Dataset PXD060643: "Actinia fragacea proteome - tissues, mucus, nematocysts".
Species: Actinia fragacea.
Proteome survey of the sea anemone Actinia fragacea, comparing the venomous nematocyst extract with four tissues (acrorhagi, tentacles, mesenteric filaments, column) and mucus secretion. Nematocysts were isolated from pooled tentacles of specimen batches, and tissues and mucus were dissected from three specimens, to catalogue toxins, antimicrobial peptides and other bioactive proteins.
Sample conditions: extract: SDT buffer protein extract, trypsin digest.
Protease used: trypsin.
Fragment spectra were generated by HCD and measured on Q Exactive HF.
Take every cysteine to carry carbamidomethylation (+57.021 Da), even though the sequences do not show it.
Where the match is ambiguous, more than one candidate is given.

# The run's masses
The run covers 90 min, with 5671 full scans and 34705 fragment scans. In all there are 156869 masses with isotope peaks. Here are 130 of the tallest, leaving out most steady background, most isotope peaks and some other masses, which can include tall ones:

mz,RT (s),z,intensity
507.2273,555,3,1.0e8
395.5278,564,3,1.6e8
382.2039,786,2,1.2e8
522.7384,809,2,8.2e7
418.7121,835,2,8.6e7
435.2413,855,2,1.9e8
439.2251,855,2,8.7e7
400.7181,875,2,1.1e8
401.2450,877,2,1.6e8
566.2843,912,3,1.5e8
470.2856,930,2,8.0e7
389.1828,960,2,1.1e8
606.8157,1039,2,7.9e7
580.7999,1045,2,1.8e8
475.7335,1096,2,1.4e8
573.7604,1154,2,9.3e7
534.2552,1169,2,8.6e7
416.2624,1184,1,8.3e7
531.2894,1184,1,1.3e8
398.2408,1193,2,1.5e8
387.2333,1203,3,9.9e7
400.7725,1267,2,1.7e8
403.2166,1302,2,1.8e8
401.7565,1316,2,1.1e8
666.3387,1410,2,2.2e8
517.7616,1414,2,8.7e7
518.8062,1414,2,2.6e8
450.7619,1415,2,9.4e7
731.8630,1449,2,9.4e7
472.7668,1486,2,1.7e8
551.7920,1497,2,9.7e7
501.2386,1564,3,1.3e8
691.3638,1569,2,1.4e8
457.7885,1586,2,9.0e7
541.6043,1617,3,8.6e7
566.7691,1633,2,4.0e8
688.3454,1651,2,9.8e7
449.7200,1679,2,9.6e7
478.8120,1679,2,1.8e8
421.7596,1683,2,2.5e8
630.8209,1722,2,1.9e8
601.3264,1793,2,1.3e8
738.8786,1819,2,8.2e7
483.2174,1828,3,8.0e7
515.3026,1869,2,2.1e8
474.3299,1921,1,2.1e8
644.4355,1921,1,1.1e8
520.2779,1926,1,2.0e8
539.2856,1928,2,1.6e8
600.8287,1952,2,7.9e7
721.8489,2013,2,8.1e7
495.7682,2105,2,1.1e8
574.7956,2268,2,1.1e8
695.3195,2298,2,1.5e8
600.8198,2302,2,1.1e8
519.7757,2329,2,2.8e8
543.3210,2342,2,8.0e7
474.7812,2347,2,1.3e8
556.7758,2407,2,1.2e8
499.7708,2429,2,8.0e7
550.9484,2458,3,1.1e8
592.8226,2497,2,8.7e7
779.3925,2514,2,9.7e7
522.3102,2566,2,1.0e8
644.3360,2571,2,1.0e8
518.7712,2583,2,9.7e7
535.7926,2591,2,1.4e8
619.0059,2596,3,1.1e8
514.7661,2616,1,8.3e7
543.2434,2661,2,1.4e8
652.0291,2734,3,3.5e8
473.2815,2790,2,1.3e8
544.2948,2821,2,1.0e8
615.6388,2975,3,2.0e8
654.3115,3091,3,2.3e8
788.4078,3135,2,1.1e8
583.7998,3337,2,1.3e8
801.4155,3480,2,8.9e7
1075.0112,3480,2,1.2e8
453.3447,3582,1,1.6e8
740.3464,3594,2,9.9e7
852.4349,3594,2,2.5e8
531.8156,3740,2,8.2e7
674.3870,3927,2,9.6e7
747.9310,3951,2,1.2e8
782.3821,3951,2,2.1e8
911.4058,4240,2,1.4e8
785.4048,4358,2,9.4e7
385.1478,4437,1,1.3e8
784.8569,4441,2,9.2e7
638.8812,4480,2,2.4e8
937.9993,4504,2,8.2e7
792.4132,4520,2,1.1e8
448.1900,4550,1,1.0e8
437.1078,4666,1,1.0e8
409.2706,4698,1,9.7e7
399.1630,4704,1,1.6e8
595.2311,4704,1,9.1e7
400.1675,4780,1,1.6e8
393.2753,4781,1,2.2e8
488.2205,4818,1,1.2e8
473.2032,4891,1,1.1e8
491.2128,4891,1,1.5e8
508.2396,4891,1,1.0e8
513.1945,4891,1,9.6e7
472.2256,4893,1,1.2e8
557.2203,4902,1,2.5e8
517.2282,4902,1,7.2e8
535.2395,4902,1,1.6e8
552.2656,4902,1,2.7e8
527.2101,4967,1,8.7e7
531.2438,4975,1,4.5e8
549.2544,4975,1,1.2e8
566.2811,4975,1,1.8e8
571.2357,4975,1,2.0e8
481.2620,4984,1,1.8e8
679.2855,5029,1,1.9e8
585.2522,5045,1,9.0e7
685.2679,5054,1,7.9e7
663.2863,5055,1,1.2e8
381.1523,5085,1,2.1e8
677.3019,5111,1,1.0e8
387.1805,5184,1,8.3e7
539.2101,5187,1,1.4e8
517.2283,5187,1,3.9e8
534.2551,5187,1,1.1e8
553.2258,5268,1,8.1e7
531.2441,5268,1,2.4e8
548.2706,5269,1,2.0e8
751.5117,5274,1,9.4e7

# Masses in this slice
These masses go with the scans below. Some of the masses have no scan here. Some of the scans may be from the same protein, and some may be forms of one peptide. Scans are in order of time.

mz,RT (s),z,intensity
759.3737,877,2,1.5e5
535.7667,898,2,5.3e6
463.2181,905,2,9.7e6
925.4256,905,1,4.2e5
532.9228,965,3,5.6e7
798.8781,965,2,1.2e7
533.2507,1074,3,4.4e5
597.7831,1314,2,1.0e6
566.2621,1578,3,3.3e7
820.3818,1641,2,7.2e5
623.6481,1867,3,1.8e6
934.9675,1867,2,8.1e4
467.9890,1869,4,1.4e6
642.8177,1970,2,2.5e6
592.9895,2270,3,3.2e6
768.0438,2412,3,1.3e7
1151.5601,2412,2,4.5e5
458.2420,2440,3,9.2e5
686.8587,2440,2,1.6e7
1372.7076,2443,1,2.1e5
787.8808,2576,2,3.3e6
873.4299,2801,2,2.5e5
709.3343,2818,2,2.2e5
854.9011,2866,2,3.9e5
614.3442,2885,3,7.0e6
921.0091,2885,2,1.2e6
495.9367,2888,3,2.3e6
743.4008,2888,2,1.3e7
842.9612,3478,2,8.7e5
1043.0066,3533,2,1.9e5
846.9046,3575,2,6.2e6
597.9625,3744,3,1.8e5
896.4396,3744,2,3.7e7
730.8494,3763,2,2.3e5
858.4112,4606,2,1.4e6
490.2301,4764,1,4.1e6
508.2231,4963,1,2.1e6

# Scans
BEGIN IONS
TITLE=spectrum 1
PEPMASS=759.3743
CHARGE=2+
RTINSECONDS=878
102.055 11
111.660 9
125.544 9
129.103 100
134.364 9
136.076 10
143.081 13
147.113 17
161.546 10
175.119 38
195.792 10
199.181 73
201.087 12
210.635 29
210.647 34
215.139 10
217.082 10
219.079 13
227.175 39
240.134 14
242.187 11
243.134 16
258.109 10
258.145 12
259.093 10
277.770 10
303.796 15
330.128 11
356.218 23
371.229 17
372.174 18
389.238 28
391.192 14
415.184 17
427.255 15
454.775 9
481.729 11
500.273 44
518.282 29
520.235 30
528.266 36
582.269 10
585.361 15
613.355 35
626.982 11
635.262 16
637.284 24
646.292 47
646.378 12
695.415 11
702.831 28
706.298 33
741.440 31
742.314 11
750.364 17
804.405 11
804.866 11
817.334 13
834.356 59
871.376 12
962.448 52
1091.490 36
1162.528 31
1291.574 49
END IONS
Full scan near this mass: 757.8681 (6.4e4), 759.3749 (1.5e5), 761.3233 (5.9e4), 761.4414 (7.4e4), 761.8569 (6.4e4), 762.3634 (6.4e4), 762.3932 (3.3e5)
Candidates, best first:
#1 LIEAEKQADESER (near certain, 99%)
What each peak is:
mz,ion
199.181,a2
834.356,y7
962.448,y8
1291.574,y11
646.292,y11^2+
227.175,b2
175.119,y1
1091.490,y9
706.298,y6
1162.528,y10
520.235,y4
702.831,y12^2+
637.284,y11-H2O^2+
356.218,b3
750.364,prec-H2O^2+
243.134,internal-IE
635.262,y5
427.255,b4
240.134,internal-EK-H2O
391.192,y3
817.334,y7-NH3
201.087,internal-EA
258.145,internal-EK
481.729,y8^2+
330.128,internal-EAE
102.055,Imm-E
217.082,internal-ES
215.139,internal-IE-CO

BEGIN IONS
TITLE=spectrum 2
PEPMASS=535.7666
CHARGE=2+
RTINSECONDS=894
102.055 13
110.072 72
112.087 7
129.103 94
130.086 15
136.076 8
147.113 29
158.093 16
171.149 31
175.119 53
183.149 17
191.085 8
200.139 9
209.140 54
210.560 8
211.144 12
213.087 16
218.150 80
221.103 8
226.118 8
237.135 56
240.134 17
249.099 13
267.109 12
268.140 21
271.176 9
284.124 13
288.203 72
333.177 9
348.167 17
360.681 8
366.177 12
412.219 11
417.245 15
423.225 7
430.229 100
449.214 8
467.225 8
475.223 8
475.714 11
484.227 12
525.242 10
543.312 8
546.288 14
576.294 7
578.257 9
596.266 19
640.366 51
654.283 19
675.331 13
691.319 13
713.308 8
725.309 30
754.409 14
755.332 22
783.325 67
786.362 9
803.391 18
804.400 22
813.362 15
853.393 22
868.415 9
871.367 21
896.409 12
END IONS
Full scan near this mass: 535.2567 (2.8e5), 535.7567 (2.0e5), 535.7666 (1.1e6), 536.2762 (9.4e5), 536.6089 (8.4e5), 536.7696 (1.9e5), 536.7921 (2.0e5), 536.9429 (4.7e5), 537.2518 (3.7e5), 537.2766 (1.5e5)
Candidates, best first:
#1 [Gln->pyro-Glu]-QRQEEELR (near certain, 99%)
What each peak is:
mz,ion
288.203,y2
783.325,b6
175.119,y1
755.332,a6
268.140,b2
654.283,b5
803.391,y6
158.093,y1-NH3
417.245,y3
546.288,y4
675.331,y5
102.055,Imm-E
896.409,b7
525.242,b4
786.362,y6-NH3
271.176,y2-NH3
868.415,a7
112.087,Imm-R-NH3
Probable second peptide in the scan: HVETEEKNPLPDAK, charge 3, m/z 536.28; its peaks: y1 147.113, y2 218.150, b2 237.135, y3 333.177, b3 366.177, y4 430.229, b4 467.225, y5 543.312, b5 596.266, y6 640.366, b6 725.309, y7 754.409

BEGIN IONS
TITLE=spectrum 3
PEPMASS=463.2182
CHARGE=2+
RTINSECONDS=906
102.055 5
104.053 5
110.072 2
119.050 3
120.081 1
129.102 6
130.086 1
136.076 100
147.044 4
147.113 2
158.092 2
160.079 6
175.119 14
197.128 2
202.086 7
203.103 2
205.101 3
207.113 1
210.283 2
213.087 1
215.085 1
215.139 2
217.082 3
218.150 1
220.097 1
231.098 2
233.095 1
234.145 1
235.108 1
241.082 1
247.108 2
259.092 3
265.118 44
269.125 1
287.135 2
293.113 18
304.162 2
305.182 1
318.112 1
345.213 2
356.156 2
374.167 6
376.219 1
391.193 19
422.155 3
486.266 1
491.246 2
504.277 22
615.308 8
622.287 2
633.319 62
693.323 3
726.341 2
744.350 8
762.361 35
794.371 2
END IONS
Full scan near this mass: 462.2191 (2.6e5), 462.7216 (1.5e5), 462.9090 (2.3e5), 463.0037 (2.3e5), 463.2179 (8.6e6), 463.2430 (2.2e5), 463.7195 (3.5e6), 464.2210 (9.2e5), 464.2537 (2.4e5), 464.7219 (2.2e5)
Candidates, best first:
#1 YEEISER (near certain, 99%)
What each peak is:
mz,ion
136.076,Imm-Y
633.319,y5
265.118,a2
762.361,y6
504.277,y4
391.193,y3
293.113,b2
175.119,y1
744.350,y6-H2O
615.308,y5-H2O
374.167,y3-NH3
102.055,Imm-E
422.155,b3
217.082,internal-SE
259.092,internal-EE
158.092,y1-NH3
304.162,y2
287.135,y2-NH3
231.098,internal-EE-CO
241.082,internal-EE-H2O
486.266,y4-H2O

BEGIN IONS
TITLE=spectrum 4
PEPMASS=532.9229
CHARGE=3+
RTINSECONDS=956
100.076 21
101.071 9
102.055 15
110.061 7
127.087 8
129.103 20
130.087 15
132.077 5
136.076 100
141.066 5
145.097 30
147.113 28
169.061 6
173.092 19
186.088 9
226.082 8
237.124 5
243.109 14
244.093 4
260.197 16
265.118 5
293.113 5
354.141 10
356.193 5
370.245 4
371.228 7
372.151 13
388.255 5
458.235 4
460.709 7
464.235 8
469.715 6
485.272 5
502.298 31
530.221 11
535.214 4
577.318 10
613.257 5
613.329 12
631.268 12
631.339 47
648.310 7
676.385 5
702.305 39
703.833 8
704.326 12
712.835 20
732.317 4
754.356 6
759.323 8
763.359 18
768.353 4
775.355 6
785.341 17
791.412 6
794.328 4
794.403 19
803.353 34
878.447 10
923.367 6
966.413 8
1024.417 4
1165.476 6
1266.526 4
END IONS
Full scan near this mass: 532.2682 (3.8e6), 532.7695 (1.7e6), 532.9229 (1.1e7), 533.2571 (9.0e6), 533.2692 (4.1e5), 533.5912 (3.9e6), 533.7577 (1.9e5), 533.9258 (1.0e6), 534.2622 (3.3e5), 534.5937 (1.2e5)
Candidates, best first:
#1 ATEREDTYENQIK (near certain, 99%)
What each peak is:
mz,ion
136.076,Imm-Y
631.339,y5
702.305,b6
803.353,b7
502.298,y4
145.097,a2
147.113,y1
129.103,y1-H2O
712.835,y11^2+
794.403,y6
173.092,b2
763.359,y12^2+
785.341,b7-H2O
260.197,y2
102.055,Imm-E
130.087,y1-NH3
243.109,internal-NQ
372.151,internal-ENQ
613.329,y5-H2O
704.326,y11-NH3^2+
530.221,internal-ERED
354.141,internal-ENQ-H2O
101.071,Imm-Q
226.082,internal-EN-H2O
703.833,y11-H2O^2+
966.413,b8
648.310,y10^2+
371.228,y3-NH3
754.356,y12-H2O^2+
775.355,a7
293.113,internal-YE
237.124,internal-TY-CO
265.118,internal-TY
485.272,y4-NH3
356.193,internal-NQI
388.255,y3
244.093,internal-EN
458.235,b4
370.245,y3-H2O
535.214,internal-YENQ

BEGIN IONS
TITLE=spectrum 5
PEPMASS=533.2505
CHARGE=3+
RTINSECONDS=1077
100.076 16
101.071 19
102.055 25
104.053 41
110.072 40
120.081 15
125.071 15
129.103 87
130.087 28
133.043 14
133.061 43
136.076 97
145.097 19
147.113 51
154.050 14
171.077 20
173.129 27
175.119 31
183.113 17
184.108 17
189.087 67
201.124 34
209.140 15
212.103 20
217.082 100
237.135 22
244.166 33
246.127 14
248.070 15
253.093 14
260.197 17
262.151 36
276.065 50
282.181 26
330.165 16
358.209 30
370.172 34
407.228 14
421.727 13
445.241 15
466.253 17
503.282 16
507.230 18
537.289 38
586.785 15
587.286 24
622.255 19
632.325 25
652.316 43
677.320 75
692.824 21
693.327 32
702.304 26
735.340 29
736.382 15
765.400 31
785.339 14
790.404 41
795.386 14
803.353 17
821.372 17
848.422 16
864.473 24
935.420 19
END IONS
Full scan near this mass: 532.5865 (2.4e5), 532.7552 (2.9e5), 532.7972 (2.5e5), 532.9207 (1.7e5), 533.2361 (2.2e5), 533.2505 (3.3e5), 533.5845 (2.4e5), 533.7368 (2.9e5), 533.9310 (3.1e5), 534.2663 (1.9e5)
Compared with scan 4, this peptide measures about 0.98 Da heavier. Recurring here: scan 4's b6, b7, y1 and y2. Shifted by that mass: scan 4's y4 to 503.282, y5 to 632.325, y6 to 795.386.
Candidates, best first:
#1 ATEREDTYEN[Deamidated]QIK (likely, 70%)
#2 ATEREDTYENQ[Deamidated]IK (long shot, 25%)
Same sequence; the site is what is uncertain.
What each peak is for the leading candidate:
mz,ion
136.076,Imm-Y
129.103,y1-H2O
147.113,y1
130.087,y1-NH3
702.304,b6
102.055,Imm-E
632.325,y5
145.097,a2
101.071,Imm-Q
803.353,b7
260.197,y2
503.282,y4
785.339,b7-H2O
795.386,y6

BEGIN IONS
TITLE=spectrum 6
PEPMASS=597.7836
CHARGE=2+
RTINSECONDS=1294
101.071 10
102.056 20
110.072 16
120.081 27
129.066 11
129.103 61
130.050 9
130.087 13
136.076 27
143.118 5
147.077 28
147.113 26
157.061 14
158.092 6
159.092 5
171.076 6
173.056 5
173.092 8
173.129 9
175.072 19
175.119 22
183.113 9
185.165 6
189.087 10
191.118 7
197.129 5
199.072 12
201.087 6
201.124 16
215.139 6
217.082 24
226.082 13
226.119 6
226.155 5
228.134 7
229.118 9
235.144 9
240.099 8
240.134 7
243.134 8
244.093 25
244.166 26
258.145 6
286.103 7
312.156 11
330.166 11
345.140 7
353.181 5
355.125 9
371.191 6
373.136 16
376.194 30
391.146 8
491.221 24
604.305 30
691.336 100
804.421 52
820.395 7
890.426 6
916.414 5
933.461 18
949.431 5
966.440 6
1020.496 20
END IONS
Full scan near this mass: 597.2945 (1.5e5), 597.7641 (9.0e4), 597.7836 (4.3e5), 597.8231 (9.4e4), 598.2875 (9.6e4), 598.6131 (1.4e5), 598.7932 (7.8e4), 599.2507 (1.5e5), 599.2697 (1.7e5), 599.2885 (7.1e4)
Candidates, best first:
#1 SSSELSIDSNR (near certain, 99%)
What each peak is:
mz,ion
691.336,y6
804.421,y7
376.194,y3
604.305,y5
147.077,a2
244.093,b3-H2O
491.221,y4
217.082,internal-SE
175.119,y1
102.056,Imm-E
1020.496,y9
175.072,b2
933.461,y8
373.136,b4-H2O
201.124,internal-LS
157.061,b2-H2O
199.072,internal-SE-H2O
312.156,internal-SEL-H2O
330.166,internal-SEL
189.087,internal-SE-CO
229.118,internal-ID
173.129,internal-LS-CO
183.113,internal-LS-H2O
391.146,b4
243.134,internal-EL
158.092,y1-NH3
215.139,internal-EL-CO

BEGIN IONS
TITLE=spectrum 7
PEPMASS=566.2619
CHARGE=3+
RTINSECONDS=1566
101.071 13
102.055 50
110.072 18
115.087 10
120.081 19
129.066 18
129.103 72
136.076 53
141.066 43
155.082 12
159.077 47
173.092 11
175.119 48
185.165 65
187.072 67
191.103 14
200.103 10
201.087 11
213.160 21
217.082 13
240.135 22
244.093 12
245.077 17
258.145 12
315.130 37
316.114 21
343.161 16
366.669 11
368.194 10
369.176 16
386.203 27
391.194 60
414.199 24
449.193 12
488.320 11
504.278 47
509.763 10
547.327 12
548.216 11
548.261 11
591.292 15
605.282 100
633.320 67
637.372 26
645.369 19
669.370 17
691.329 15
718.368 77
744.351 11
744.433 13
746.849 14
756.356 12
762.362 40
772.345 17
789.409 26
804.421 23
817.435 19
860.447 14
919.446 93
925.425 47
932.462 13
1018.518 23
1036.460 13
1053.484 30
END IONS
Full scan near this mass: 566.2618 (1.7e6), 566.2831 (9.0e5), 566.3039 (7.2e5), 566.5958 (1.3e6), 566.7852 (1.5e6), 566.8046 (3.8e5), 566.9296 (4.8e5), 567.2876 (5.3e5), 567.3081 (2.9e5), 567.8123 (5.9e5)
Relative to scan 3, this peptide measures about 771.34 Da heavier. The peaks in common include scan 3's y1, y3, y4, y5 and y6.
Candidates, best first:
#1 ADEAEKQYEEISER (near certain, 99%)
What each peak is:
mz,ion
187.072,b2
633.320,y5
391.194,y3
136.076,Imm-Y
102.055,Imm-E
175.119,y1
925.425,y7
504.278,y4
159.077,a2
762.362,y6
1053.484,y8
386.203,internal-EKQ
316.114,b3
772.345,b7
591.292,y9^2+
691.329,y11^2+
746.849,y12-H2O^2+
1036.460,y8-NH3
101.071,Imm-Q
744.351,y6-H2O
368.194,internal-EKQ-H2O

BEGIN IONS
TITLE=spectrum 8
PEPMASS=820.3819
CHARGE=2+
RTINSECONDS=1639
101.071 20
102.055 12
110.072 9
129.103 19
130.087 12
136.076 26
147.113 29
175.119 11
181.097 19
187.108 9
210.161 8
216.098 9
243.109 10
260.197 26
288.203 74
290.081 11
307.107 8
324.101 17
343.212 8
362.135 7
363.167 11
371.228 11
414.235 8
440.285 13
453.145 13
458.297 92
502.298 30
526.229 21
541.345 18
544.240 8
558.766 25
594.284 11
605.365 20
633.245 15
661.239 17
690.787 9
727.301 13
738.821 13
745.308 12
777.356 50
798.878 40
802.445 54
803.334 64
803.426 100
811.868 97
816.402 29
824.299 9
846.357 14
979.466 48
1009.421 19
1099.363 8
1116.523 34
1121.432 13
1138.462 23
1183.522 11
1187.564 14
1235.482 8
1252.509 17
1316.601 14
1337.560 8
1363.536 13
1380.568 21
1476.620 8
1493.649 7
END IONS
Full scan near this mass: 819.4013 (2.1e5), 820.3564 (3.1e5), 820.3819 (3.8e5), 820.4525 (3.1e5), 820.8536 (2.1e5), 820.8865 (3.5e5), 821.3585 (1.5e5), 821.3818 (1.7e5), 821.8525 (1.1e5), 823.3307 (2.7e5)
Relative to scan 4, the neutral mass is about 43.00 Da heavier. Recurring here: that scan's y1, y2 and y4. Shifted by that mass: that scan's b2 to 216.098, b6 to 745.308, b7 to 846.357, b8 to 1009.421.
Candidates, best first:
#1 [Carbamyl]-ATEREDTYENQIK (likely, 65%)
What each peak is:
mz,ion
811.868,prec-NH3^2+
502.298,y4
147.113,y1
260.197,y2
136.076,Imm-Y
1138.462,b9
1380.568,b11
101.071,Imm-Q
1009.421,b8
129.103,y1-H2O
1252.509,b10
846.357,b7
738.821,b12-NH3^2+
727.301,b6-H2O
1121.432,b9-NH3
1363.536,b11-NH3
130.087,y1-NH3
102.055,Imm-E
745.308,b6
371.228,y3-NH3
690.787,b11^2+
216.098,b2
1476.620,b12-NH3
1235.482,b10-NH3
1493.649,b12

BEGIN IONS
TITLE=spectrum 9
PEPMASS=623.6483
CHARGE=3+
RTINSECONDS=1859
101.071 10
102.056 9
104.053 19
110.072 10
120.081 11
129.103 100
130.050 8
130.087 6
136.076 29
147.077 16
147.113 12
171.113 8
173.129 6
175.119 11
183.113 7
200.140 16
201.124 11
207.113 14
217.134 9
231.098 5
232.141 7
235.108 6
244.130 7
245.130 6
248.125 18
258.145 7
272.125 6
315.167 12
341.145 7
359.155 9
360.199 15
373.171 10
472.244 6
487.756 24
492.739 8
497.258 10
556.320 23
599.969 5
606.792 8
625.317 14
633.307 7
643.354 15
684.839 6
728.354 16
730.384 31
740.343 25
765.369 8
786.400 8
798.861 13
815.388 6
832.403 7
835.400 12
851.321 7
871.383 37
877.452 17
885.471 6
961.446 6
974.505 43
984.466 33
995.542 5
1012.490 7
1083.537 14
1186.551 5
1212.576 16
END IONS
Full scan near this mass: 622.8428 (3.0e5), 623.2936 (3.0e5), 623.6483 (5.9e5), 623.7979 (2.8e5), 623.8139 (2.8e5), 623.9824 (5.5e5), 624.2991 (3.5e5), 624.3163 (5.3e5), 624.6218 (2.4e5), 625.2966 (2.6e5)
Candidates, best first:
#1 AKDVSGVEVLMDQHQGR (near certain, 99%)
What each peak is:
mz,ion
871.383,y7
984.466,y8
740.343,y6
104.053,Imm-M
200.140,b2
1212.576,y10
728.354,y13^2+
360.199,y3
625.317,y5
1083.537,y9
835.400,y15^2+
315.167,b3
175.119,y1
497.258,y4
101.071,Imm-Q
110.072,Imm-H
373.171,internal-SGVE
102.056,Imm-E
359.155,internal-DVSG
606.792,y10^2+
786.400,b8
492.739,y8^2+
232.141,y2
244.130,internal-VSG
183.113,b2-NH3
885.471,b9
684.839,y12^2+
599.969,y16^3+

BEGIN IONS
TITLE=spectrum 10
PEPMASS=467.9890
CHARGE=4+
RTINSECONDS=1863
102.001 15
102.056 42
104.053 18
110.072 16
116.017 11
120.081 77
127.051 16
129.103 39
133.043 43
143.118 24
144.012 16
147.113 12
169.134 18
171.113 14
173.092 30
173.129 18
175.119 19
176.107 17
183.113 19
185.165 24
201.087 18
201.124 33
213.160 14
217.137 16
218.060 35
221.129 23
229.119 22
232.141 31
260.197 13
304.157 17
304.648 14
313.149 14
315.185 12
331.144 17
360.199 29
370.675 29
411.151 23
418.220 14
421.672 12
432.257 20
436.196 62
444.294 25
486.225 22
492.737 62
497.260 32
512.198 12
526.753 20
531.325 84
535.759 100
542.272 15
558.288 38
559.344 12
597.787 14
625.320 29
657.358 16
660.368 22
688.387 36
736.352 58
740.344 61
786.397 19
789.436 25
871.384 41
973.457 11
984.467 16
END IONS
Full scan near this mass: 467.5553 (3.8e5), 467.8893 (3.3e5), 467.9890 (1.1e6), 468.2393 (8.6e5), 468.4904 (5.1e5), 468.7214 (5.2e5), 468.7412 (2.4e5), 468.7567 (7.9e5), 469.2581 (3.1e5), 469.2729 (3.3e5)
Same neutral mass as scan 9, at another charge and at about the same time. Shared peaks include scan 9's y2, y3, y4, y5, y6, y7, y8 and y8^2+.
Candidates, best first:
#1 AKDVSGVEVLMDQHQGR (near certain, 99%)
What each peak is:
mz,ion
492.737,y8^2+
436.196,y7^2+
740.344,y6
102.056,Imm-E
871.384,y7
558.288,b6
497.260,y4
232.141,y2
625.320,y5
370.675,y6^2+
360.199,y3
786.397,b8
183.113,b2-NH3
175.119,y1
104.053,Imm-M
110.072,Imm-H
984.467,y8
657.358,b7
542.272,y9^2+
304.648,y5-NH3^2+
597.787,y10-H2O^2+

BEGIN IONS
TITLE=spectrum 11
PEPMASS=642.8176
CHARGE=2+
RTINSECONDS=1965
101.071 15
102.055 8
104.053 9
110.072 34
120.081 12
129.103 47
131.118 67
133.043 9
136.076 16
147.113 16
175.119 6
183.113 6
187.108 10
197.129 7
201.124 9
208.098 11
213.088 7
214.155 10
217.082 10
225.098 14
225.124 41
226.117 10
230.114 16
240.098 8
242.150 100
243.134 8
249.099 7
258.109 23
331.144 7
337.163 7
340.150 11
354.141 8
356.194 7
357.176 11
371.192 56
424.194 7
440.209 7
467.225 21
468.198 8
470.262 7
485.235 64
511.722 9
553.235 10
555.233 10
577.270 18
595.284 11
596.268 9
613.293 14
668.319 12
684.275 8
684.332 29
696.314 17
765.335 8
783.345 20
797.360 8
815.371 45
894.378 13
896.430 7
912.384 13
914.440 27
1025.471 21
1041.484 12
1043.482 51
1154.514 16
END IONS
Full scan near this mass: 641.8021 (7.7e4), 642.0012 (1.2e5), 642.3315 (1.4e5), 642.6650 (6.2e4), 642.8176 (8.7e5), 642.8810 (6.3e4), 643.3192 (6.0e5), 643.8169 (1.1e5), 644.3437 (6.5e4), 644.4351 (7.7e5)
Candidates, best first:
#1 IQEVMAQHSEL (near certain, 99%)
What each peak is:
mz,ion
242.150,b2
485.235,y4
371.192,b3
1043.482,y9
815.371,y7
225.124,b2-NH3
110.072,Imm-H
684.332,y6
914.440,y8
258.109,internal-QE
467.225,y4-H2O
1025.471,y9-H2O
577.270,b10^2+
1154.514,y10-NH3
230.114,internal-QE-CO
101.071,Imm-Q
225.098,internal-HS
613.293,y5
357.176,internal-QEV
595.284,y5-H2O
217.082,internal-SE
214.155,a2
596.268,y5-NH3
104.053,Imm-M
797.360,y7-H2O
102.055,Imm-E
354.141,internal-HSE
243.134,y2-H2O
240.098,internal-QE-H2O
337.163,internal-AQH
470.262,b4
424.194,internal-AQHS
896.430,y8-H2O
331.144,internal-MAQ

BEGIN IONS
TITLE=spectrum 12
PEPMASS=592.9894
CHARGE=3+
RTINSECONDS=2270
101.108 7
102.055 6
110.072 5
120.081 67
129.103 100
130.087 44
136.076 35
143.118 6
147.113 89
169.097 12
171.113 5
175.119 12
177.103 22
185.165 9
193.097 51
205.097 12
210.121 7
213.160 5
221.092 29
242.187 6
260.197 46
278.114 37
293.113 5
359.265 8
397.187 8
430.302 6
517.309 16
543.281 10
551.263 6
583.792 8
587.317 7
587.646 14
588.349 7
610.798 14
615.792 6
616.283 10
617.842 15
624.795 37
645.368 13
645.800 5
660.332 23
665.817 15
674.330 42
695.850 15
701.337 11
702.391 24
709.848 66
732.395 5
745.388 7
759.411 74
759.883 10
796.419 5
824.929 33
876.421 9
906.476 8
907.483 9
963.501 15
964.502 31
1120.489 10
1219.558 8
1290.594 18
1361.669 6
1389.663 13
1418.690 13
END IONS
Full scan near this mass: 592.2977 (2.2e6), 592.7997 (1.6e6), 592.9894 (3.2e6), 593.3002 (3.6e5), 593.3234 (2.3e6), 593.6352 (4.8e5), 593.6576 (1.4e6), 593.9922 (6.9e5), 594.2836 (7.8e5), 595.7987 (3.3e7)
Candidates, best first: unidentified

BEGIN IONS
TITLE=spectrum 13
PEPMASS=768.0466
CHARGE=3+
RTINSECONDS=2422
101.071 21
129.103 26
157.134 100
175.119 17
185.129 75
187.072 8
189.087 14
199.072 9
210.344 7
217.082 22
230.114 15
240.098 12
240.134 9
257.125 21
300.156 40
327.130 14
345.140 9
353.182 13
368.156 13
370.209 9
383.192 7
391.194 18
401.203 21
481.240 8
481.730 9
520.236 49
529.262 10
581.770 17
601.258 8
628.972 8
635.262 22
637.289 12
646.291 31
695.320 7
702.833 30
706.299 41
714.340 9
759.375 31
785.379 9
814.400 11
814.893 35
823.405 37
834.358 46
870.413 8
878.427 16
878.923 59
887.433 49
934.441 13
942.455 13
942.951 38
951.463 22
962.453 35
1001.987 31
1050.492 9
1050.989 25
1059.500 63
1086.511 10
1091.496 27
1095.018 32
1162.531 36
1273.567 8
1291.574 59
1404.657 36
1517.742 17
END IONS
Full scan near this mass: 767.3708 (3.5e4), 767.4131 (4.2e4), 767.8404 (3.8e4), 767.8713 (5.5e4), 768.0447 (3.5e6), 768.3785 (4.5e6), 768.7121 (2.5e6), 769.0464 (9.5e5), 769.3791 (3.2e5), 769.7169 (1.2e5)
Compared with scan 1, this peptide measures about 784.38 Da heavier. Shared peaks include scan 1's y7, y8, y8^2+, y9, y10, y11, y11^2+ and y12^2+.
Candidates, best first:
#1 LADTQQQLIEAEKQADESER (near certain, 99%)
What each peak is:
mz,ion
157.134,a2
185.129,b2
1059.500,y18^2+
1291.574,y11
878.923,y15-NH3^2+
520.236,y4
887.433,y15^2+
834.358,y7
706.299,y6
300.156,b3
942.951,y16-NH3^2+
823.405,y14^2+
1162.531,y10
1404.657,y12
814.893,y14-NH3^2+
962.453,y8
1095.018,y19^2+
759.375,y13^2+
1001.987,y17^2+
646.291,y11^2+
702.833,y12^2+
1091.496,y9
1050.989,y18-NH3^2+
217.082,internal-DT
635.262,y5
951.463,y16^2+
101.071,Imm-Q
257.125,internal-QQ
401.203,b4
391.194,y3
581.770,y10^2+
1517.742,y13
175.119,y1
878.427,y15-H2O^2+
230.114,internal-TQ
189.087,internal-DT-CO
942.455,y16-H2O^2+
637.289,y11-H2O^2+
814.400,y14-H2O^2+
1086.511,y19-NH3^2+
529.262,b5
370.209,internal-QQL
785.379,b7
481.730,y8^2+
1050.492,y18-H2O^2+
345.140,y6-NH3^2+
199.072,internal-DT-H2O
1273.567,y11-H2O
187.072,internal-AD
383.192,b4-H2O

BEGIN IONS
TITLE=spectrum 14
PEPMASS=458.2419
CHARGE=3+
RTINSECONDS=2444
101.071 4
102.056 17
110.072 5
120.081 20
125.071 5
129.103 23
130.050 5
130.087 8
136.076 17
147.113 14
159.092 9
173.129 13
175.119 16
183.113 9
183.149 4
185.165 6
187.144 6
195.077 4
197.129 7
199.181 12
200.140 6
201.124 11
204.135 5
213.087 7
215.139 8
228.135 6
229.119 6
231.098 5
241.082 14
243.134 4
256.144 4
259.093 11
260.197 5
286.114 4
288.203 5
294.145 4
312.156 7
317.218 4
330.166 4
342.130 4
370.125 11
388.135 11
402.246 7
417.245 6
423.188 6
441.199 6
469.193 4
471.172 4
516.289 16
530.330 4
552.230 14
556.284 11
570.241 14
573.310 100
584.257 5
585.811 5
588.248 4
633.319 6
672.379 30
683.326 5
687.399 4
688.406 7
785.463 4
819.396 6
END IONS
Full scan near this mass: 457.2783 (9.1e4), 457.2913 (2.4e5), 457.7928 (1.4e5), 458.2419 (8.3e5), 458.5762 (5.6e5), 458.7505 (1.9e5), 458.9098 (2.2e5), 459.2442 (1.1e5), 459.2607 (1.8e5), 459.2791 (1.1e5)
Candidates, best first:
#1 EEEVTLVGNNLR (near certain, 99%)
What each peak is:
mz,ion
573.310,y5
672.379,y6
102.056,a1
175.119,y1
516.289,y4
570.241,b5-H2O
241.082,b2-H2O
173.129,internal-VT-CO
370.125,b3-H2O
201.124,internal-VT
259.093,b2
388.135,b3
556.284,y5-NH3
183.113,internal-VT-H2O
215.139,internal-TL
197.129,internal-TL-H2O
312.156,internal-EVT-H2O
402.246,y3
229.119,internal-EV
200.140,internal-NL-CO
187.144,internal-TL-CO
228.135,internal-NL
231.098,a2
683.326,b6-H2O
288.203,y2
588.248,b5
785.463,y7
469.193,b4-H2O
330.166,internal-EVT
286.114,internal-GNN

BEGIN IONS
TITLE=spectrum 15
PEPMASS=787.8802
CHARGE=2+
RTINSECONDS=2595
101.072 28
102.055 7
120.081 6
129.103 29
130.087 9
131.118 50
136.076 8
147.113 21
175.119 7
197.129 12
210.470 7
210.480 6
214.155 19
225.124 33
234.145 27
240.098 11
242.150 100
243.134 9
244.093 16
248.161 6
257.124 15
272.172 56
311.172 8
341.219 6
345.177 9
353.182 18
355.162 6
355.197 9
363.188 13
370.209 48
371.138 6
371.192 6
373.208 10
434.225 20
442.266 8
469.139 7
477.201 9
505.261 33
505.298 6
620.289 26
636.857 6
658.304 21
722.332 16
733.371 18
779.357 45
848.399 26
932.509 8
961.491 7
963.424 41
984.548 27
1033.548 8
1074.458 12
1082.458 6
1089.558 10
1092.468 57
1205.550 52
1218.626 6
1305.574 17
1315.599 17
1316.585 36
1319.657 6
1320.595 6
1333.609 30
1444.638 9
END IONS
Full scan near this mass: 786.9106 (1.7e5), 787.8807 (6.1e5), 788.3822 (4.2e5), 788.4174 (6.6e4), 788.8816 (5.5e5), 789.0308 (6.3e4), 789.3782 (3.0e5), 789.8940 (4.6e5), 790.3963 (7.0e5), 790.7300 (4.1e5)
Candidates, best first:
#1 LQQLEDDLDAAESK (near certain, 99%)
What each peak is:
mz,ion
242.150,b2
1092.468,y10
1205.550,y11
370.209,b3
963.424,y9
1316.585,y12-NH3
505.261,y5
225.124,b2-NH3
1333.609,y12
129.103,y1-H2O
101.072,Imm-Q
234.145,y2
620.289,y6
848.399,y8
658.304,y12-H2O^2+
147.113,y1
434.225,y4
214.155,a2
733.371,y7
353.182,b3-NH3
1315.599,y12-H2O
722.332,y13-H2O^2+
257.124,internal-QQ
363.188,y3
1074.458,y10-H2O
345.177,y3-H2O
243.134,internal-LE
1444.638,y13-NH3
130.087,y1-NH3
102.055,Imm-E
371.192,internal-QLE

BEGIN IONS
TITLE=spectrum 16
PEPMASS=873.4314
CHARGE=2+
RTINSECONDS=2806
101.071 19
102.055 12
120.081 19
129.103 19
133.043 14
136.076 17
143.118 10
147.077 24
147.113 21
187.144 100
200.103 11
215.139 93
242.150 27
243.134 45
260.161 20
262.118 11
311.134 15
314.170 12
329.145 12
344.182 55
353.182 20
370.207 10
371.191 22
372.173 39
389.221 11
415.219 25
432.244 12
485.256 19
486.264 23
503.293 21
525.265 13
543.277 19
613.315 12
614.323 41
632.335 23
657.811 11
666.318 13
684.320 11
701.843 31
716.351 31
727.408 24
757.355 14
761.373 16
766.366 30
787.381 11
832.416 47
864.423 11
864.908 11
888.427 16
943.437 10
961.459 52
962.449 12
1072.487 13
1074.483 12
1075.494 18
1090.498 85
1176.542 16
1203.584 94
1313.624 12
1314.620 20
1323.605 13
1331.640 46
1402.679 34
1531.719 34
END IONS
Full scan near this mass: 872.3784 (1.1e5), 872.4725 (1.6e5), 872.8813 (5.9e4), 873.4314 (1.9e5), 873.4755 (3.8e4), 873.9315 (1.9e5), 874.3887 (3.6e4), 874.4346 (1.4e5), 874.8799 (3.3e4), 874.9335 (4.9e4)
Candidates, best first:
#1 TLEAQLEEAEERAEK (near certain, 99%)
What each peak is:
mz,ion
187.144,a2
1203.584,y10
215.139,b2
1090.498,y9
344.182,b3
961.459,y8
832.416,y7
1331.640,y11
243.134,internal-LE
614.323,y5-H2O
372.173,internal-LEE
1531.719,y13
1402.679,y12
701.843,y12^2+
766.366,y13^2+
242.150,internal-QL
415.219,b4
632.335,y5
486.264,y4-NH3
371.191,internal-QLE
503.293,y4
147.113,y1
353.182,internal-QLE-H2O
1314.620,y11-NH3
129.103,y1-H2O
101.071,Imm-Q
543.277,b5
761.373,y6
311.134,internal-EAQ-H2O
757.355,y13-H2O^2+
525.265,b5-H2O
1072.487,y9-H2O
666.318,y11^2+
329.145,internal-EAQ
314.170,internal-LEA
102.055,Imm-E
1313.624,y11-H2O
864.908,prec-NH3^2+
657.811,y11-NH3^2+
864.423,prec-H2O^2+
200.103,internal-AQ
943.437,y8-H2O

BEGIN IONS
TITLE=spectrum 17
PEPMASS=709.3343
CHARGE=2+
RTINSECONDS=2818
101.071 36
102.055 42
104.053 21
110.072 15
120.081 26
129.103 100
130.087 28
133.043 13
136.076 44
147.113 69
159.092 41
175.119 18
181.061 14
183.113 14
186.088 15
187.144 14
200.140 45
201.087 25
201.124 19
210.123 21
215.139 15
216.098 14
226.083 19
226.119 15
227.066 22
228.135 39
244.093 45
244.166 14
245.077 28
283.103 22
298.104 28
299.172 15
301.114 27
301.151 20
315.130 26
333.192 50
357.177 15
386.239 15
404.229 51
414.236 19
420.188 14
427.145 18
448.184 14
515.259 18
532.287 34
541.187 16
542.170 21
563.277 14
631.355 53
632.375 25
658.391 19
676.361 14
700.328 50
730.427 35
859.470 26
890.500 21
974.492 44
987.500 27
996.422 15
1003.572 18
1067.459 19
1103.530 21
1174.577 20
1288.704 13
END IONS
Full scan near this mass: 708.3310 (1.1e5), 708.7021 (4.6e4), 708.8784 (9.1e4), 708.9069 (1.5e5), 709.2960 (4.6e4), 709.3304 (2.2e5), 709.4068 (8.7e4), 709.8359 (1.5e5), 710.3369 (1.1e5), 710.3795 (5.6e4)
Candidates, best first:
#1 QDAEDEVVQAWK (near certain, 99%)
What each peak is:
mz,ion
129.103,y1-H2O
147.113,y1
631.355,y5
404.229,y3
333.192,y2
700.328,prec-H2O^2+
200.140,internal-VQ-CO
244.093,b2
974.492,y8
102.055,Imm-E
159.092,Imm-W
228.135,internal-VQ
101.071,a1
730.427,y6
532.287,y4
298.104,b3-NH3
245.077,internal-ED
130.087,y1-NH3
859.470,y7
315.130,b3
201.087,internal-AE
227.066,b2-NH3
542.170,b5-NH3
1103.530,y9
1174.577,y10
226.083,b2-H2O
1067.459,b10-H2O
427.145,b4-NH3
515.259,y4-NH3
541.187,b5-H2O
996.422,b9-H2O
299.172,internal-VQA
216.098,a2

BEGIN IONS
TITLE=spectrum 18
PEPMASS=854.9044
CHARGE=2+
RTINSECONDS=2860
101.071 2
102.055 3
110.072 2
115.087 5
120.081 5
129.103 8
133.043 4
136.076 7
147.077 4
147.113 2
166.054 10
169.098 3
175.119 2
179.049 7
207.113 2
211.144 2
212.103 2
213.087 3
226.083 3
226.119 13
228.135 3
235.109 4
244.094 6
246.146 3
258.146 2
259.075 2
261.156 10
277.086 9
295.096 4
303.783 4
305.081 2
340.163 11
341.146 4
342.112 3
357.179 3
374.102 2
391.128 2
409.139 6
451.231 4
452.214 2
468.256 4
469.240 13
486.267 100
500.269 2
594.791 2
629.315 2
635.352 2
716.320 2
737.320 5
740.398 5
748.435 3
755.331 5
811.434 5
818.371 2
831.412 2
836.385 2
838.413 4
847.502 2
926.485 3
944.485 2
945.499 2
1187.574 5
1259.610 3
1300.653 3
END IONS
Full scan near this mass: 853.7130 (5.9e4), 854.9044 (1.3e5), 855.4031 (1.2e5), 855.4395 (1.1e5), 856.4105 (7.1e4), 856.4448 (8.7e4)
Candidates, best first:
#1 KEELETTLNELNEM[Oxidation] (very likely, 90%)
What each peak is:
mz,ion
166.054,y1
277.086,y2-H2O
409.139,y3
1187.574,b10
295.096,y2
1300.653,b11
102.055,Imm-E
926.485,b8-H2O
391.128,y3-H2O
629.315,b5
831.412,b7
944.485,b8
258.146,b2
500.269,b4

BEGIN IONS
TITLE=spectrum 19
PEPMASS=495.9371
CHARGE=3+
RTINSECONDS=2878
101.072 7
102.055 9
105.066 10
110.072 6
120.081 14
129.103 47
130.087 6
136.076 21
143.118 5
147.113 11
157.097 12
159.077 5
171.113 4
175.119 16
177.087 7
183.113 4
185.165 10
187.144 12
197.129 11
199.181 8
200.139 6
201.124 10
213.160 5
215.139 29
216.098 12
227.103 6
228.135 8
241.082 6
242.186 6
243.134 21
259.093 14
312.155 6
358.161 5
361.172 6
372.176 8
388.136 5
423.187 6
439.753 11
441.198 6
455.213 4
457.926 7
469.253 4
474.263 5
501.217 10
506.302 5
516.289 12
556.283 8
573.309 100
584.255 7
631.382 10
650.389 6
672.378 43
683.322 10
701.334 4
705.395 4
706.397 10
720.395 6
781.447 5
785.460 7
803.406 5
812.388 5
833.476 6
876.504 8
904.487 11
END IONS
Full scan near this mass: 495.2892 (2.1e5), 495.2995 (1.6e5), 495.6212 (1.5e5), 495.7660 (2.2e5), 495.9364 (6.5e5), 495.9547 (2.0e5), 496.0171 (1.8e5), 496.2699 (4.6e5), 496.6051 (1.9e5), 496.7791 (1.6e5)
Relative to scan 14, this peptide measures about 113.09 Da heavier. Shared peaks include scan 14's y1, y4, y5, y6 and y7. Moved by the same mass: that scan's b2 to 372.176 (b3 here), b3 to 501.217 (b4 here), b5 to 701.334 (b6 here).
Candidates, best first:
#1 LEEEVTLVGNNLR (near certain, 99%)
What each peak is:
mz,ion
573.309,y5
672.378,y6
215.139,a2
243.134,b2
175.119,y1
516.289,y4
501.217,b4
683.322,b6-H2O
102.055,Imm-E
372.176,b3
556.283,y5-NH3
785.460,y7
358.161,internal-EEV
388.136,internal-EEE
701.334,b6

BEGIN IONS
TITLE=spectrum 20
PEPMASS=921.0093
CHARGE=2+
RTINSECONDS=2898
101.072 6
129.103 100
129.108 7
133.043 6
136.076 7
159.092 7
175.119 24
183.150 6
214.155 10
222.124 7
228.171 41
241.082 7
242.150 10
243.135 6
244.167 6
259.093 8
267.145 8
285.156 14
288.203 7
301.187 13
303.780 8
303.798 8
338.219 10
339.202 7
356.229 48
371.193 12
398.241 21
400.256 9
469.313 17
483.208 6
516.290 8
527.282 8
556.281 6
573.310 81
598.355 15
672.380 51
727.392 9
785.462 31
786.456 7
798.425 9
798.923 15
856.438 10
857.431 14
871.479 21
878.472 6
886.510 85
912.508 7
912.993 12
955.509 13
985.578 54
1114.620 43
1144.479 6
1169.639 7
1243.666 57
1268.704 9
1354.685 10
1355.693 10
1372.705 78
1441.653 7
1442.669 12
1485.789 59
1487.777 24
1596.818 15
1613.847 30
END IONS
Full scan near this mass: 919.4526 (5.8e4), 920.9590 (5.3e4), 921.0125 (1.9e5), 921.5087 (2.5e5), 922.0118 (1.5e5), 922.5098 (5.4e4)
Compared with scan 19, the neutral mass is about 355.21 Da heavier. Recurring here: scan 19's y1, y4, y5, y6 and y7. Shifted by that mass: scan 19's b2 to 598.355 (b5 here), b3 to 727.392 (b6 here), b4 to 856.438 (b7 here).
Candidates, best first:
#1 VKQLEEEVTLVGNNLR (near certain, 99%)
What each peak is:
mz,ion
886.510,y8
573.310,y5
1372.705,y12
1485.789,y13
1243.666,y11
985.578,y9
672.380,y6
356.229,b3
1114.620,y10
228.171,b2
785.462,y7
1613.847,y14
175.119,y1
871.479,y15^2+
469.313,b4
798.923,y14-H2O^2+ M+1
1596.818,y14-NH3
598.355,b5
955.509,b8
371.193,internal-QLE
338.219,b3-H2O
1355.693,y12-H2O M+1
214.155,internal-QL-CO
1354.685,y12-H2O
242.150,internal-QL
856.438,b7
727.392,b6
798.425,y14-H2O^2+
1268.704,b11
516.290,y4
259.093,internal-EE
1169.639,b10
288.203,y2
339.202,b3-NH3
241.082,internal-EE-H2O
101.072,Imm-Q
243.135,internal-LE
556.281,y5-NH3

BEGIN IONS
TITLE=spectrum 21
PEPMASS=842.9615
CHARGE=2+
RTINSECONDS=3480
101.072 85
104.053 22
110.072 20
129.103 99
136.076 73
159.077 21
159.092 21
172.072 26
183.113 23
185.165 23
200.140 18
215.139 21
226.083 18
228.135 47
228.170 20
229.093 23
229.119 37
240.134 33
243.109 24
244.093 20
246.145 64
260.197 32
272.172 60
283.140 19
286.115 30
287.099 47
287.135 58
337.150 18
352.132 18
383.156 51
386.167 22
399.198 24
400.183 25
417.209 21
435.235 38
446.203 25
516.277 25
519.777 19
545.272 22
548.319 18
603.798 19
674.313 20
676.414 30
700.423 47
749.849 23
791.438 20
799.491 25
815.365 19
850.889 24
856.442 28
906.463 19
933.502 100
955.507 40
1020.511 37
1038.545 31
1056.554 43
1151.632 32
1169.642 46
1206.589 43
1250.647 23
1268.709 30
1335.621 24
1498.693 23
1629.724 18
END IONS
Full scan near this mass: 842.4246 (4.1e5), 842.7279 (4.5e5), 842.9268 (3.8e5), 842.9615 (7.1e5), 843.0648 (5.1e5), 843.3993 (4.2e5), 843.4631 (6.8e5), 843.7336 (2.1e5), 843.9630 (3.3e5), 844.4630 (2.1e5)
Relative to scan 20, this peptide measures about 156.10 Da lighter. The peaks in common include that scan's b2, b7, b8, b10 and b11. Moved by the same mass: scan 20's y5 to 417.209 (y4 here), y6 to 516.277 (y5 here).
Candidates, best first:
#1 VKQLEEEVTLVGNNL (near certain, 99%)
What each peak is:
mz,ion
101.072,Imm-Q
246.145,y2
228.135,y2-H2O
1169.642,b10
1056.554,b9
955.507,b8
229.119,y2-NH3
1151.632,b10-H2O
1038.545,b9-H2O
1268.709,b11
286.115,internal-GNN
856.442,b7
400.183,y4-NH3
516.277,y5
399.198,y4-H2O
417.209,y4
228.170,b2
519.777,b9-H2O^2+

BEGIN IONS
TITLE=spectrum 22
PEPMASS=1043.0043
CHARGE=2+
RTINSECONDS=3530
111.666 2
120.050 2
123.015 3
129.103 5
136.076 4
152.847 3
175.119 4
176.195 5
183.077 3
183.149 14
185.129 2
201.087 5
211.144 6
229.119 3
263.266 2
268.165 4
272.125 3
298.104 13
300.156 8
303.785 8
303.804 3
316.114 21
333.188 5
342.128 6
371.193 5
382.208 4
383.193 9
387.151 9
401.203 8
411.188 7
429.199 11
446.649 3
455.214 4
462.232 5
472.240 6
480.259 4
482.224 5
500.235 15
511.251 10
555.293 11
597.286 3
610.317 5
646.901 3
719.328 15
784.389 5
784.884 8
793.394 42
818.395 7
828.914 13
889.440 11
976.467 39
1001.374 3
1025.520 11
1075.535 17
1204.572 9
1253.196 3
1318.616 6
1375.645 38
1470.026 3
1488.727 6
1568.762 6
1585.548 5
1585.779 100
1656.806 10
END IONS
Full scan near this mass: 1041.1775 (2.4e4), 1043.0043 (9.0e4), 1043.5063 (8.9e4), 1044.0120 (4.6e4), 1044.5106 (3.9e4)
Candidates, best first:
#1 EADLAPIGNEVSAVQEEASR (near certain, 99%)
What each peak is:
mz,ion
1585.779,y15
793.394,y15^2+
976.467,y9
1375.645,y13
316.114,b3
1075.535,y10
500.235,b5
719.328,y6
183.149,internal-PI-CO
828.914,y16^2+
298.104,b3-H2O
889.440,y8
429.199,b4
511.251,internal-PIGNE
1656.806,y16
387.151,internal-QEE
1204.572,y11
401.203,a4
300.156,internal-ADL
784.884,y15-NH3^2+
818.395,y7
411.188,b4-H2O
1318.616,y12
211.144,internal-PI
1488.727,y14
472.240,a5
1568.762,y15-NH3
201.087,b2
462.232,y4
610.317,internal-PIGNEV
333.188,y3
371.193,internal-ADLA
784.389,y15-H2O^2+
482.224,b5-H2O
382.208,internal-PIGN
175.119,y1
268.165,internal-PIG
597.286,b6
183.077,b2-H2O
229.119,internal-DL
185.129,internal-LA

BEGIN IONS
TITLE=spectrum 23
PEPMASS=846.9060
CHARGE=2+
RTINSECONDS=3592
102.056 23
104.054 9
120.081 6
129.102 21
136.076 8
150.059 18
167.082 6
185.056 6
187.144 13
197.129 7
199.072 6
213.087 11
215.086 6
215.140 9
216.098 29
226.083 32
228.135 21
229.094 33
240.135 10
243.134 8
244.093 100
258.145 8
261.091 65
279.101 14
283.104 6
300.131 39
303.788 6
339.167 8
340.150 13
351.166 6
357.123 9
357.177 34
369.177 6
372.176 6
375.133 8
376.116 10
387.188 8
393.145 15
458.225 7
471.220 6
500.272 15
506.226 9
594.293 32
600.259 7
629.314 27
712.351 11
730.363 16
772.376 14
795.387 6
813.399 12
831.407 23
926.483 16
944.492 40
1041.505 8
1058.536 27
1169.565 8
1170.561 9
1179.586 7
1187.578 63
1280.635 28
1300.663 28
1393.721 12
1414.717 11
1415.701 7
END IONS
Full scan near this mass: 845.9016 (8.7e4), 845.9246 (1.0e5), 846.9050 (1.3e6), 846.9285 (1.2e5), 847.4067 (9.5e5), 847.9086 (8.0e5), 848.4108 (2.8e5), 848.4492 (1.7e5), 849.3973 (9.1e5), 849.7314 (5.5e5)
Relative to scan 18, this peptide measures about 16.00 Da lighter. Shared peaks include that scan's b2, b4, b5, b7, b8, b10 and b11. Moved by the same mass: that scan's y1 to 150.059, y2 to 279.101, y3 to 393.145.
Candidates, best first:
#1 KEELETTLNELNEM (near certain, 99%)
What each peak is:
mz,ion
244.093,internal-NE
261.091,y2-H2O
1187.578,b10
944.492,b8
357.177,internal-LNE
226.083,internal-NE-H2O
594.293,b10^2+
216.098,internal-NE-CO
1300.663,b11
629.314,b5
1058.536,b9
831.407,b7
102.056,Imm-E
228.135,internal-LN
150.059,y1
926.483,b8-H2O
730.363,b6
500.272,b4
393.145,y3
279.101,y2
772.376,b13^2+
187.144,internal-TL-CO
813.399,b7-H2O
1414.717,b12
712.351,b6-H2O
240.135,b2-H2O
376.116,y3-NH3
1170.561,b10-NH3
104.054,Imm-M
506.226,y4
215.140,internal-TL
1169.565,b10-H2O
387.188,b3
258.145,b2
243.134,internal-EL
375.133,y3-H2O
1041.505,b9-NH3
339.167,internal-LNE-H2O
197.129,internal-TL-H2O
458.225,internal-TLNE
369.177,b3-H2O
372.176,internal-EEL
471.220,internal-NELN

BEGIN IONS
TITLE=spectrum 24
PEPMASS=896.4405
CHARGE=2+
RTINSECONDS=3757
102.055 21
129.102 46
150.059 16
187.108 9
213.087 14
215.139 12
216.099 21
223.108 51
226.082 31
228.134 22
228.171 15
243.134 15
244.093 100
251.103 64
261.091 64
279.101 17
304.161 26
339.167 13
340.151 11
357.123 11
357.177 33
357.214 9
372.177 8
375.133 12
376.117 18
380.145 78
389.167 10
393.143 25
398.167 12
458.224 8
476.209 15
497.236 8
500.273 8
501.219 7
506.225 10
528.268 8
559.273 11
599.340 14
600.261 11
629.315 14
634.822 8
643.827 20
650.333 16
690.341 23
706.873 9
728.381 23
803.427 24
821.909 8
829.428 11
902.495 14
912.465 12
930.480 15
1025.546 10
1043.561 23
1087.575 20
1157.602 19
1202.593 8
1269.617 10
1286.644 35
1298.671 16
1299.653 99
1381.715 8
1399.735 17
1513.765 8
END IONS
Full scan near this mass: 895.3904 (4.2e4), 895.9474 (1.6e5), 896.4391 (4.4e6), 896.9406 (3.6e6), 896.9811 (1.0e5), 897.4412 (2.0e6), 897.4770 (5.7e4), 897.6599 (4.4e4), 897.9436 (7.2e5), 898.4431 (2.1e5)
Relative to scan 23, this peptide measures about 99.07 Da heavier. The peaks in common include that scan's y1, y2, y3 and y4. Moved by the same mass: scan 23's b2 to 357.214 (b3 here), b4 to 599.340 (b5 here), b5 to 728.381 (b6 here), b6 to 829.428 (b7 here), b7 to 930.480 (b8 here).
Candidates, best first:
#1 VKEELETTLNELNEM (near certain, 99%)
What each peak is:
mz,ion
261.091,y2-H2O
1286.644,b11
357.177,internal-LNE
393.143,y3
728.381,b6
1043.561,b9
102.055,Imm-E
643.827,b11^2+
1157.602,b10
376.117,y3-NH3
1399.735,b12
279.101,y2
150.059,y1
930.480,b8
228.171,b2
599.340,b5
339.167,internal-LNE-H2O
912.465,b8-H2O
375.133,y3-H2O
829.428,b7
506.225,y4
1025.546,b9-H2O
1269.617,b11-NH3
357.214,b3
821.909,b14^2+
1381.715,b12-H2O
1513.765,b13
458.224,internal-TLNE
500.273,internal-KEEL
634.822,b11-H2O^2+
372.177,internal-EEL
501.219,internal-EELE

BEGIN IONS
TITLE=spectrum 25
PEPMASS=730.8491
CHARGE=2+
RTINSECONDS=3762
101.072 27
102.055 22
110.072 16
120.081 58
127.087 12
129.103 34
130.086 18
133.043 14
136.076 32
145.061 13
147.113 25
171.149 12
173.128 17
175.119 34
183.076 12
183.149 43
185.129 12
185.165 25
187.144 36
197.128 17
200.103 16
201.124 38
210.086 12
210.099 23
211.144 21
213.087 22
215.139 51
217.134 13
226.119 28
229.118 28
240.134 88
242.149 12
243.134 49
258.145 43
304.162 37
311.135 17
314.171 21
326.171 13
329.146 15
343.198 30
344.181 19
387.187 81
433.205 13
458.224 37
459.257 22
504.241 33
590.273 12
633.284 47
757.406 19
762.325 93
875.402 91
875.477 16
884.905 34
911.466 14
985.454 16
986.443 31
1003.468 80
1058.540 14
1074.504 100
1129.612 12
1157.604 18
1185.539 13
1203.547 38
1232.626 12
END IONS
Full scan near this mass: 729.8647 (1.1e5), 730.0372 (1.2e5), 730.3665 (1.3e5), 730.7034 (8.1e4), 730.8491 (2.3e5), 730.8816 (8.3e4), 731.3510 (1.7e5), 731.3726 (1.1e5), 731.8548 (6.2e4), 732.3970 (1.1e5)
Candidates, best first:
#1 [Carbamyl]-TLEAQLEEAEER (very likely, 90%)
What each peak is:
mz,ion
1074.504,y9
762.325,y6
875.402,y7
240.134,b2-H2O
387.187,b3
1003.468,y8
215.139,internal-LE-CO
243.134,internal-LE
633.284,y5
258.145,b2
1203.547,y10
304.162,y2
458.224,b4
175.119,y1
504.241,y4
986.443,y8-NH3
101.072,Imm-Q
102.055,Imm-E
314.171,internal-LEA
311.135,internal-EAQ-H2O
200.103,internal-AQ
985.454,y8-H2O
329.146,internal-EAQ
433.205,y3
1185.539,y10-H2O
145.061,b1
242.149,internal-QL

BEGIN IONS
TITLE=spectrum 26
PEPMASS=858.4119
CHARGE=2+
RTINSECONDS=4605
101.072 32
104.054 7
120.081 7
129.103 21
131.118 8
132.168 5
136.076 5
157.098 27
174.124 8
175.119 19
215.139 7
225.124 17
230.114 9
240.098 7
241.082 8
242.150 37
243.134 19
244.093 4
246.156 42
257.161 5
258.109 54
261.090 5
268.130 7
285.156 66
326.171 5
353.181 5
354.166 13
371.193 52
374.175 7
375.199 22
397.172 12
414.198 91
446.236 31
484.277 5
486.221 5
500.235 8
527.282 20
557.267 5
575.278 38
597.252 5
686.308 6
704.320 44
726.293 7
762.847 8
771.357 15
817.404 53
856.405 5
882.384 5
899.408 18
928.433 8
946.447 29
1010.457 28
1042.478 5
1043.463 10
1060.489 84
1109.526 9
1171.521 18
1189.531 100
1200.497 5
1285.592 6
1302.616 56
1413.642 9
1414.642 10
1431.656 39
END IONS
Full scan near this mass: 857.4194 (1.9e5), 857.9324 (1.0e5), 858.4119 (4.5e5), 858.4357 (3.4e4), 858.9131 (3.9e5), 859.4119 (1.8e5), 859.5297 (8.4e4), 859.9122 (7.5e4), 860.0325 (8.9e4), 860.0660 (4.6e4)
Candidates, best first:
#1 [Carbamyl]-LQELENELEEAEAR (very likely, 85%)
What each peak is:
mz,ion
1189.531,y10
414.198,b3
1060.489,y9
285.156,b2
1302.616,y11
258.109,internal-QE
817.404,y7
371.193,internal-QEL
704.320,y6
246.156,y2
1431.656,y12
575.278,y5
101.072,Imm-Q
446.236,y4
946.447,y8
157.098,b1
375.199,y3
129.103,a1
527.282,b4
243.134,internal-EL
175.119,y1
1171.521,y10-H2O
899.408,b7
225.124,internal-EL-H2O
771.357,y13-H2O^2+
397.172,b3-NH3
1043.463,y9-NH3
1414.642,y12-NH3
1413.642,y12-H2O
230.114,internal-QE-CO
928.433,y8-H2O
500.235,internal-QELE
240.098,internal-QE-H2O
268.130,b2-NH3
215.139,internal-EL-CO
686.308,y6-H2O
1285.592,y11-NH3
882.384,b7-NH3
257.161,a2
353.181,internal-QEL-H2O
486.221,internal-ELEN
1042.478,y9-H2O
557.267,y5-H2O
244.093,internal-EN

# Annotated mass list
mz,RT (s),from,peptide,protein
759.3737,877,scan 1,LIEAEKQADESER,Tropomyosin-like (A0A6P8IPS3)
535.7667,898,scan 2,[Gln->pyro-Glu]-QRQEEELR,Spectrin beta chain (A0A6P8HCV3)
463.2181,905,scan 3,YEEISER,Tropomyosin-like (A0A6P8IPS3)
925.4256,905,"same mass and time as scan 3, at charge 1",YEEISER,Tropomyosin-like (A0A6P8IPS3)
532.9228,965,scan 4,ATEREDTYENQIK,Tropomyosin-like (A0A6P8IPS3)
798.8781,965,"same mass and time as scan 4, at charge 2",ATEREDTYENQIK,Tropomyosin-like (A0A6P8IPS3)
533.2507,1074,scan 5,ATEREDTYEN[Deamidated]QIK (site uncertain),Tropomyosin-like (A0A6P8IPS3)
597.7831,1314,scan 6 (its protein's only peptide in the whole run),SSSELSIDSNR,Dystrobrevin beta-like (A0A6P8HMI6) (rests on one peptide)
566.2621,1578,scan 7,ADEAEKQYEEISER,Tropomyosin-like (A0A6P8IPS3)
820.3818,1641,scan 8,[Carbamyl]-ATEREDTYENQIK (uncertain),"Tropomyosin-like (A0A6P8IPS3), if the peptide is right"
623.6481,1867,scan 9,AKDVSGVEVLMDQHQGR,Spectrin beta chain (A0A6P8HCV3)
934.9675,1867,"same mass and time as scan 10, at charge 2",AKDVSGVEVLMDQHQGR,Spectrin beta chain (A0A6P8HCV3)
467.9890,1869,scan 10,AKDVSGVEVLMDQHQGR,Spectrin beta chain (A0A6P8HCV3)
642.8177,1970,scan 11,IQEVMAQHSEL,Mesencephalic astrocyte-derived neurotrophic factor homolog (A0A6P8J5G5)
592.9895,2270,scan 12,unknown,-
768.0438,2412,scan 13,LADTQQQLIEAEKQADESER,Tropomyosin-like (A0A6P8IPS3)
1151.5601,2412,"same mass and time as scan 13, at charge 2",LADTQQQLIEAEKQADESER,Tropomyosin-like (A0A6P8IPS3)
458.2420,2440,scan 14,EEEVTLVGNNLR,Tropomyosin-like (A0A6P8IPS3)
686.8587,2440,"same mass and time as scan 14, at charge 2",EEEVTLVGNNLR,Tropomyosin-like (A0A6P8IPS3)
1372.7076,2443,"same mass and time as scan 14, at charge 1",EEEVTLVGNNLR,Tropomyosin-like (A0A6P8IPS3)
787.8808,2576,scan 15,LQQLEDDLDAAESK,Tropomyosin-like (A0A6P8IPS3)
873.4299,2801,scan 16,TLEAQLEEAEERAEK,Tropomyosin-like (A0A6P8IPS3)
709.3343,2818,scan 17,QDAEDEVVQAWK,Spectrin beta chain (A0A6P8HCV3)
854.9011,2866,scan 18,KEELETTLNELNEM[Oxidation],Tropomyosin-like (A0A6P8IPS3)
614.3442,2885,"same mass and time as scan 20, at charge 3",VKQLEEEVTLVGNNLR,Tropomyosin-like (A0A6P8IPS3)
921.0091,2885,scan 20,VKQLEEEVTLVGNNLR,Tropomyosin-like (A0A6P8IPS3)
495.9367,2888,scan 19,LEEEVTLVGNNLR,Tropomyosin-like (A0A6P8IPS3)
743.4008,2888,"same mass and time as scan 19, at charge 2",LEEEVTLVGNNLR,Tropomyosin-like (A0A6P8IPS3)
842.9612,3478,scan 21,VKQLEEEVTLVGNNL,Tropomyosin-like (A0A6P8IPS3)
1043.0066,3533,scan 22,EADLAPIGNEVSAVQEEASR,Spectrin beta chain (A0A6P8HCV3)
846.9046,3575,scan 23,KEELETTLNELNEM,Tropomyosin-like (A0A6P8IPS3)
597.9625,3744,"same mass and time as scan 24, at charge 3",VKEELETTLNELNEM,Tropomyosin-like (A0A6P8IPS3)
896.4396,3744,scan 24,VKEELETTLNELNEM,Tropomyosin-like (A0A6P8IPS3)
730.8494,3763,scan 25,[Carbamyl]-TLEAQLEEAEER,Tropomyosin-like (A0A6P8IPS3)
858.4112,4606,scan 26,[Carbamyl]-LQELENELEEAEAR,Tropomyosin-like (A0A6P8IPS3)
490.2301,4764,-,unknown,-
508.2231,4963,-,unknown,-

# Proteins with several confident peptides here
- Scans 1, 3, 4, 5, 7, 13, 14, 15, 16, 18, 19, 20, 21, 23, 24, 25 and 26: 15 peptides of Tropomyosin-like (LOC116303629, A0A6P8IPS3, Actinia tenebrosa). These scans cover residues 50-83, 113-140, 148-163, 172-199 and 228-242 of its 242 residues. Scan 8 may belong here too.
- Scans 2, 9, 10, 17 and 22: 4 peptides of Spectrin beta chain (LOC116290061, A0A6P8HCV3, Actinia tenebrosa). These scans cover residues 1895-1914, 1928-1939, 1985-2001 and 2156-2163 of its 2363 residues.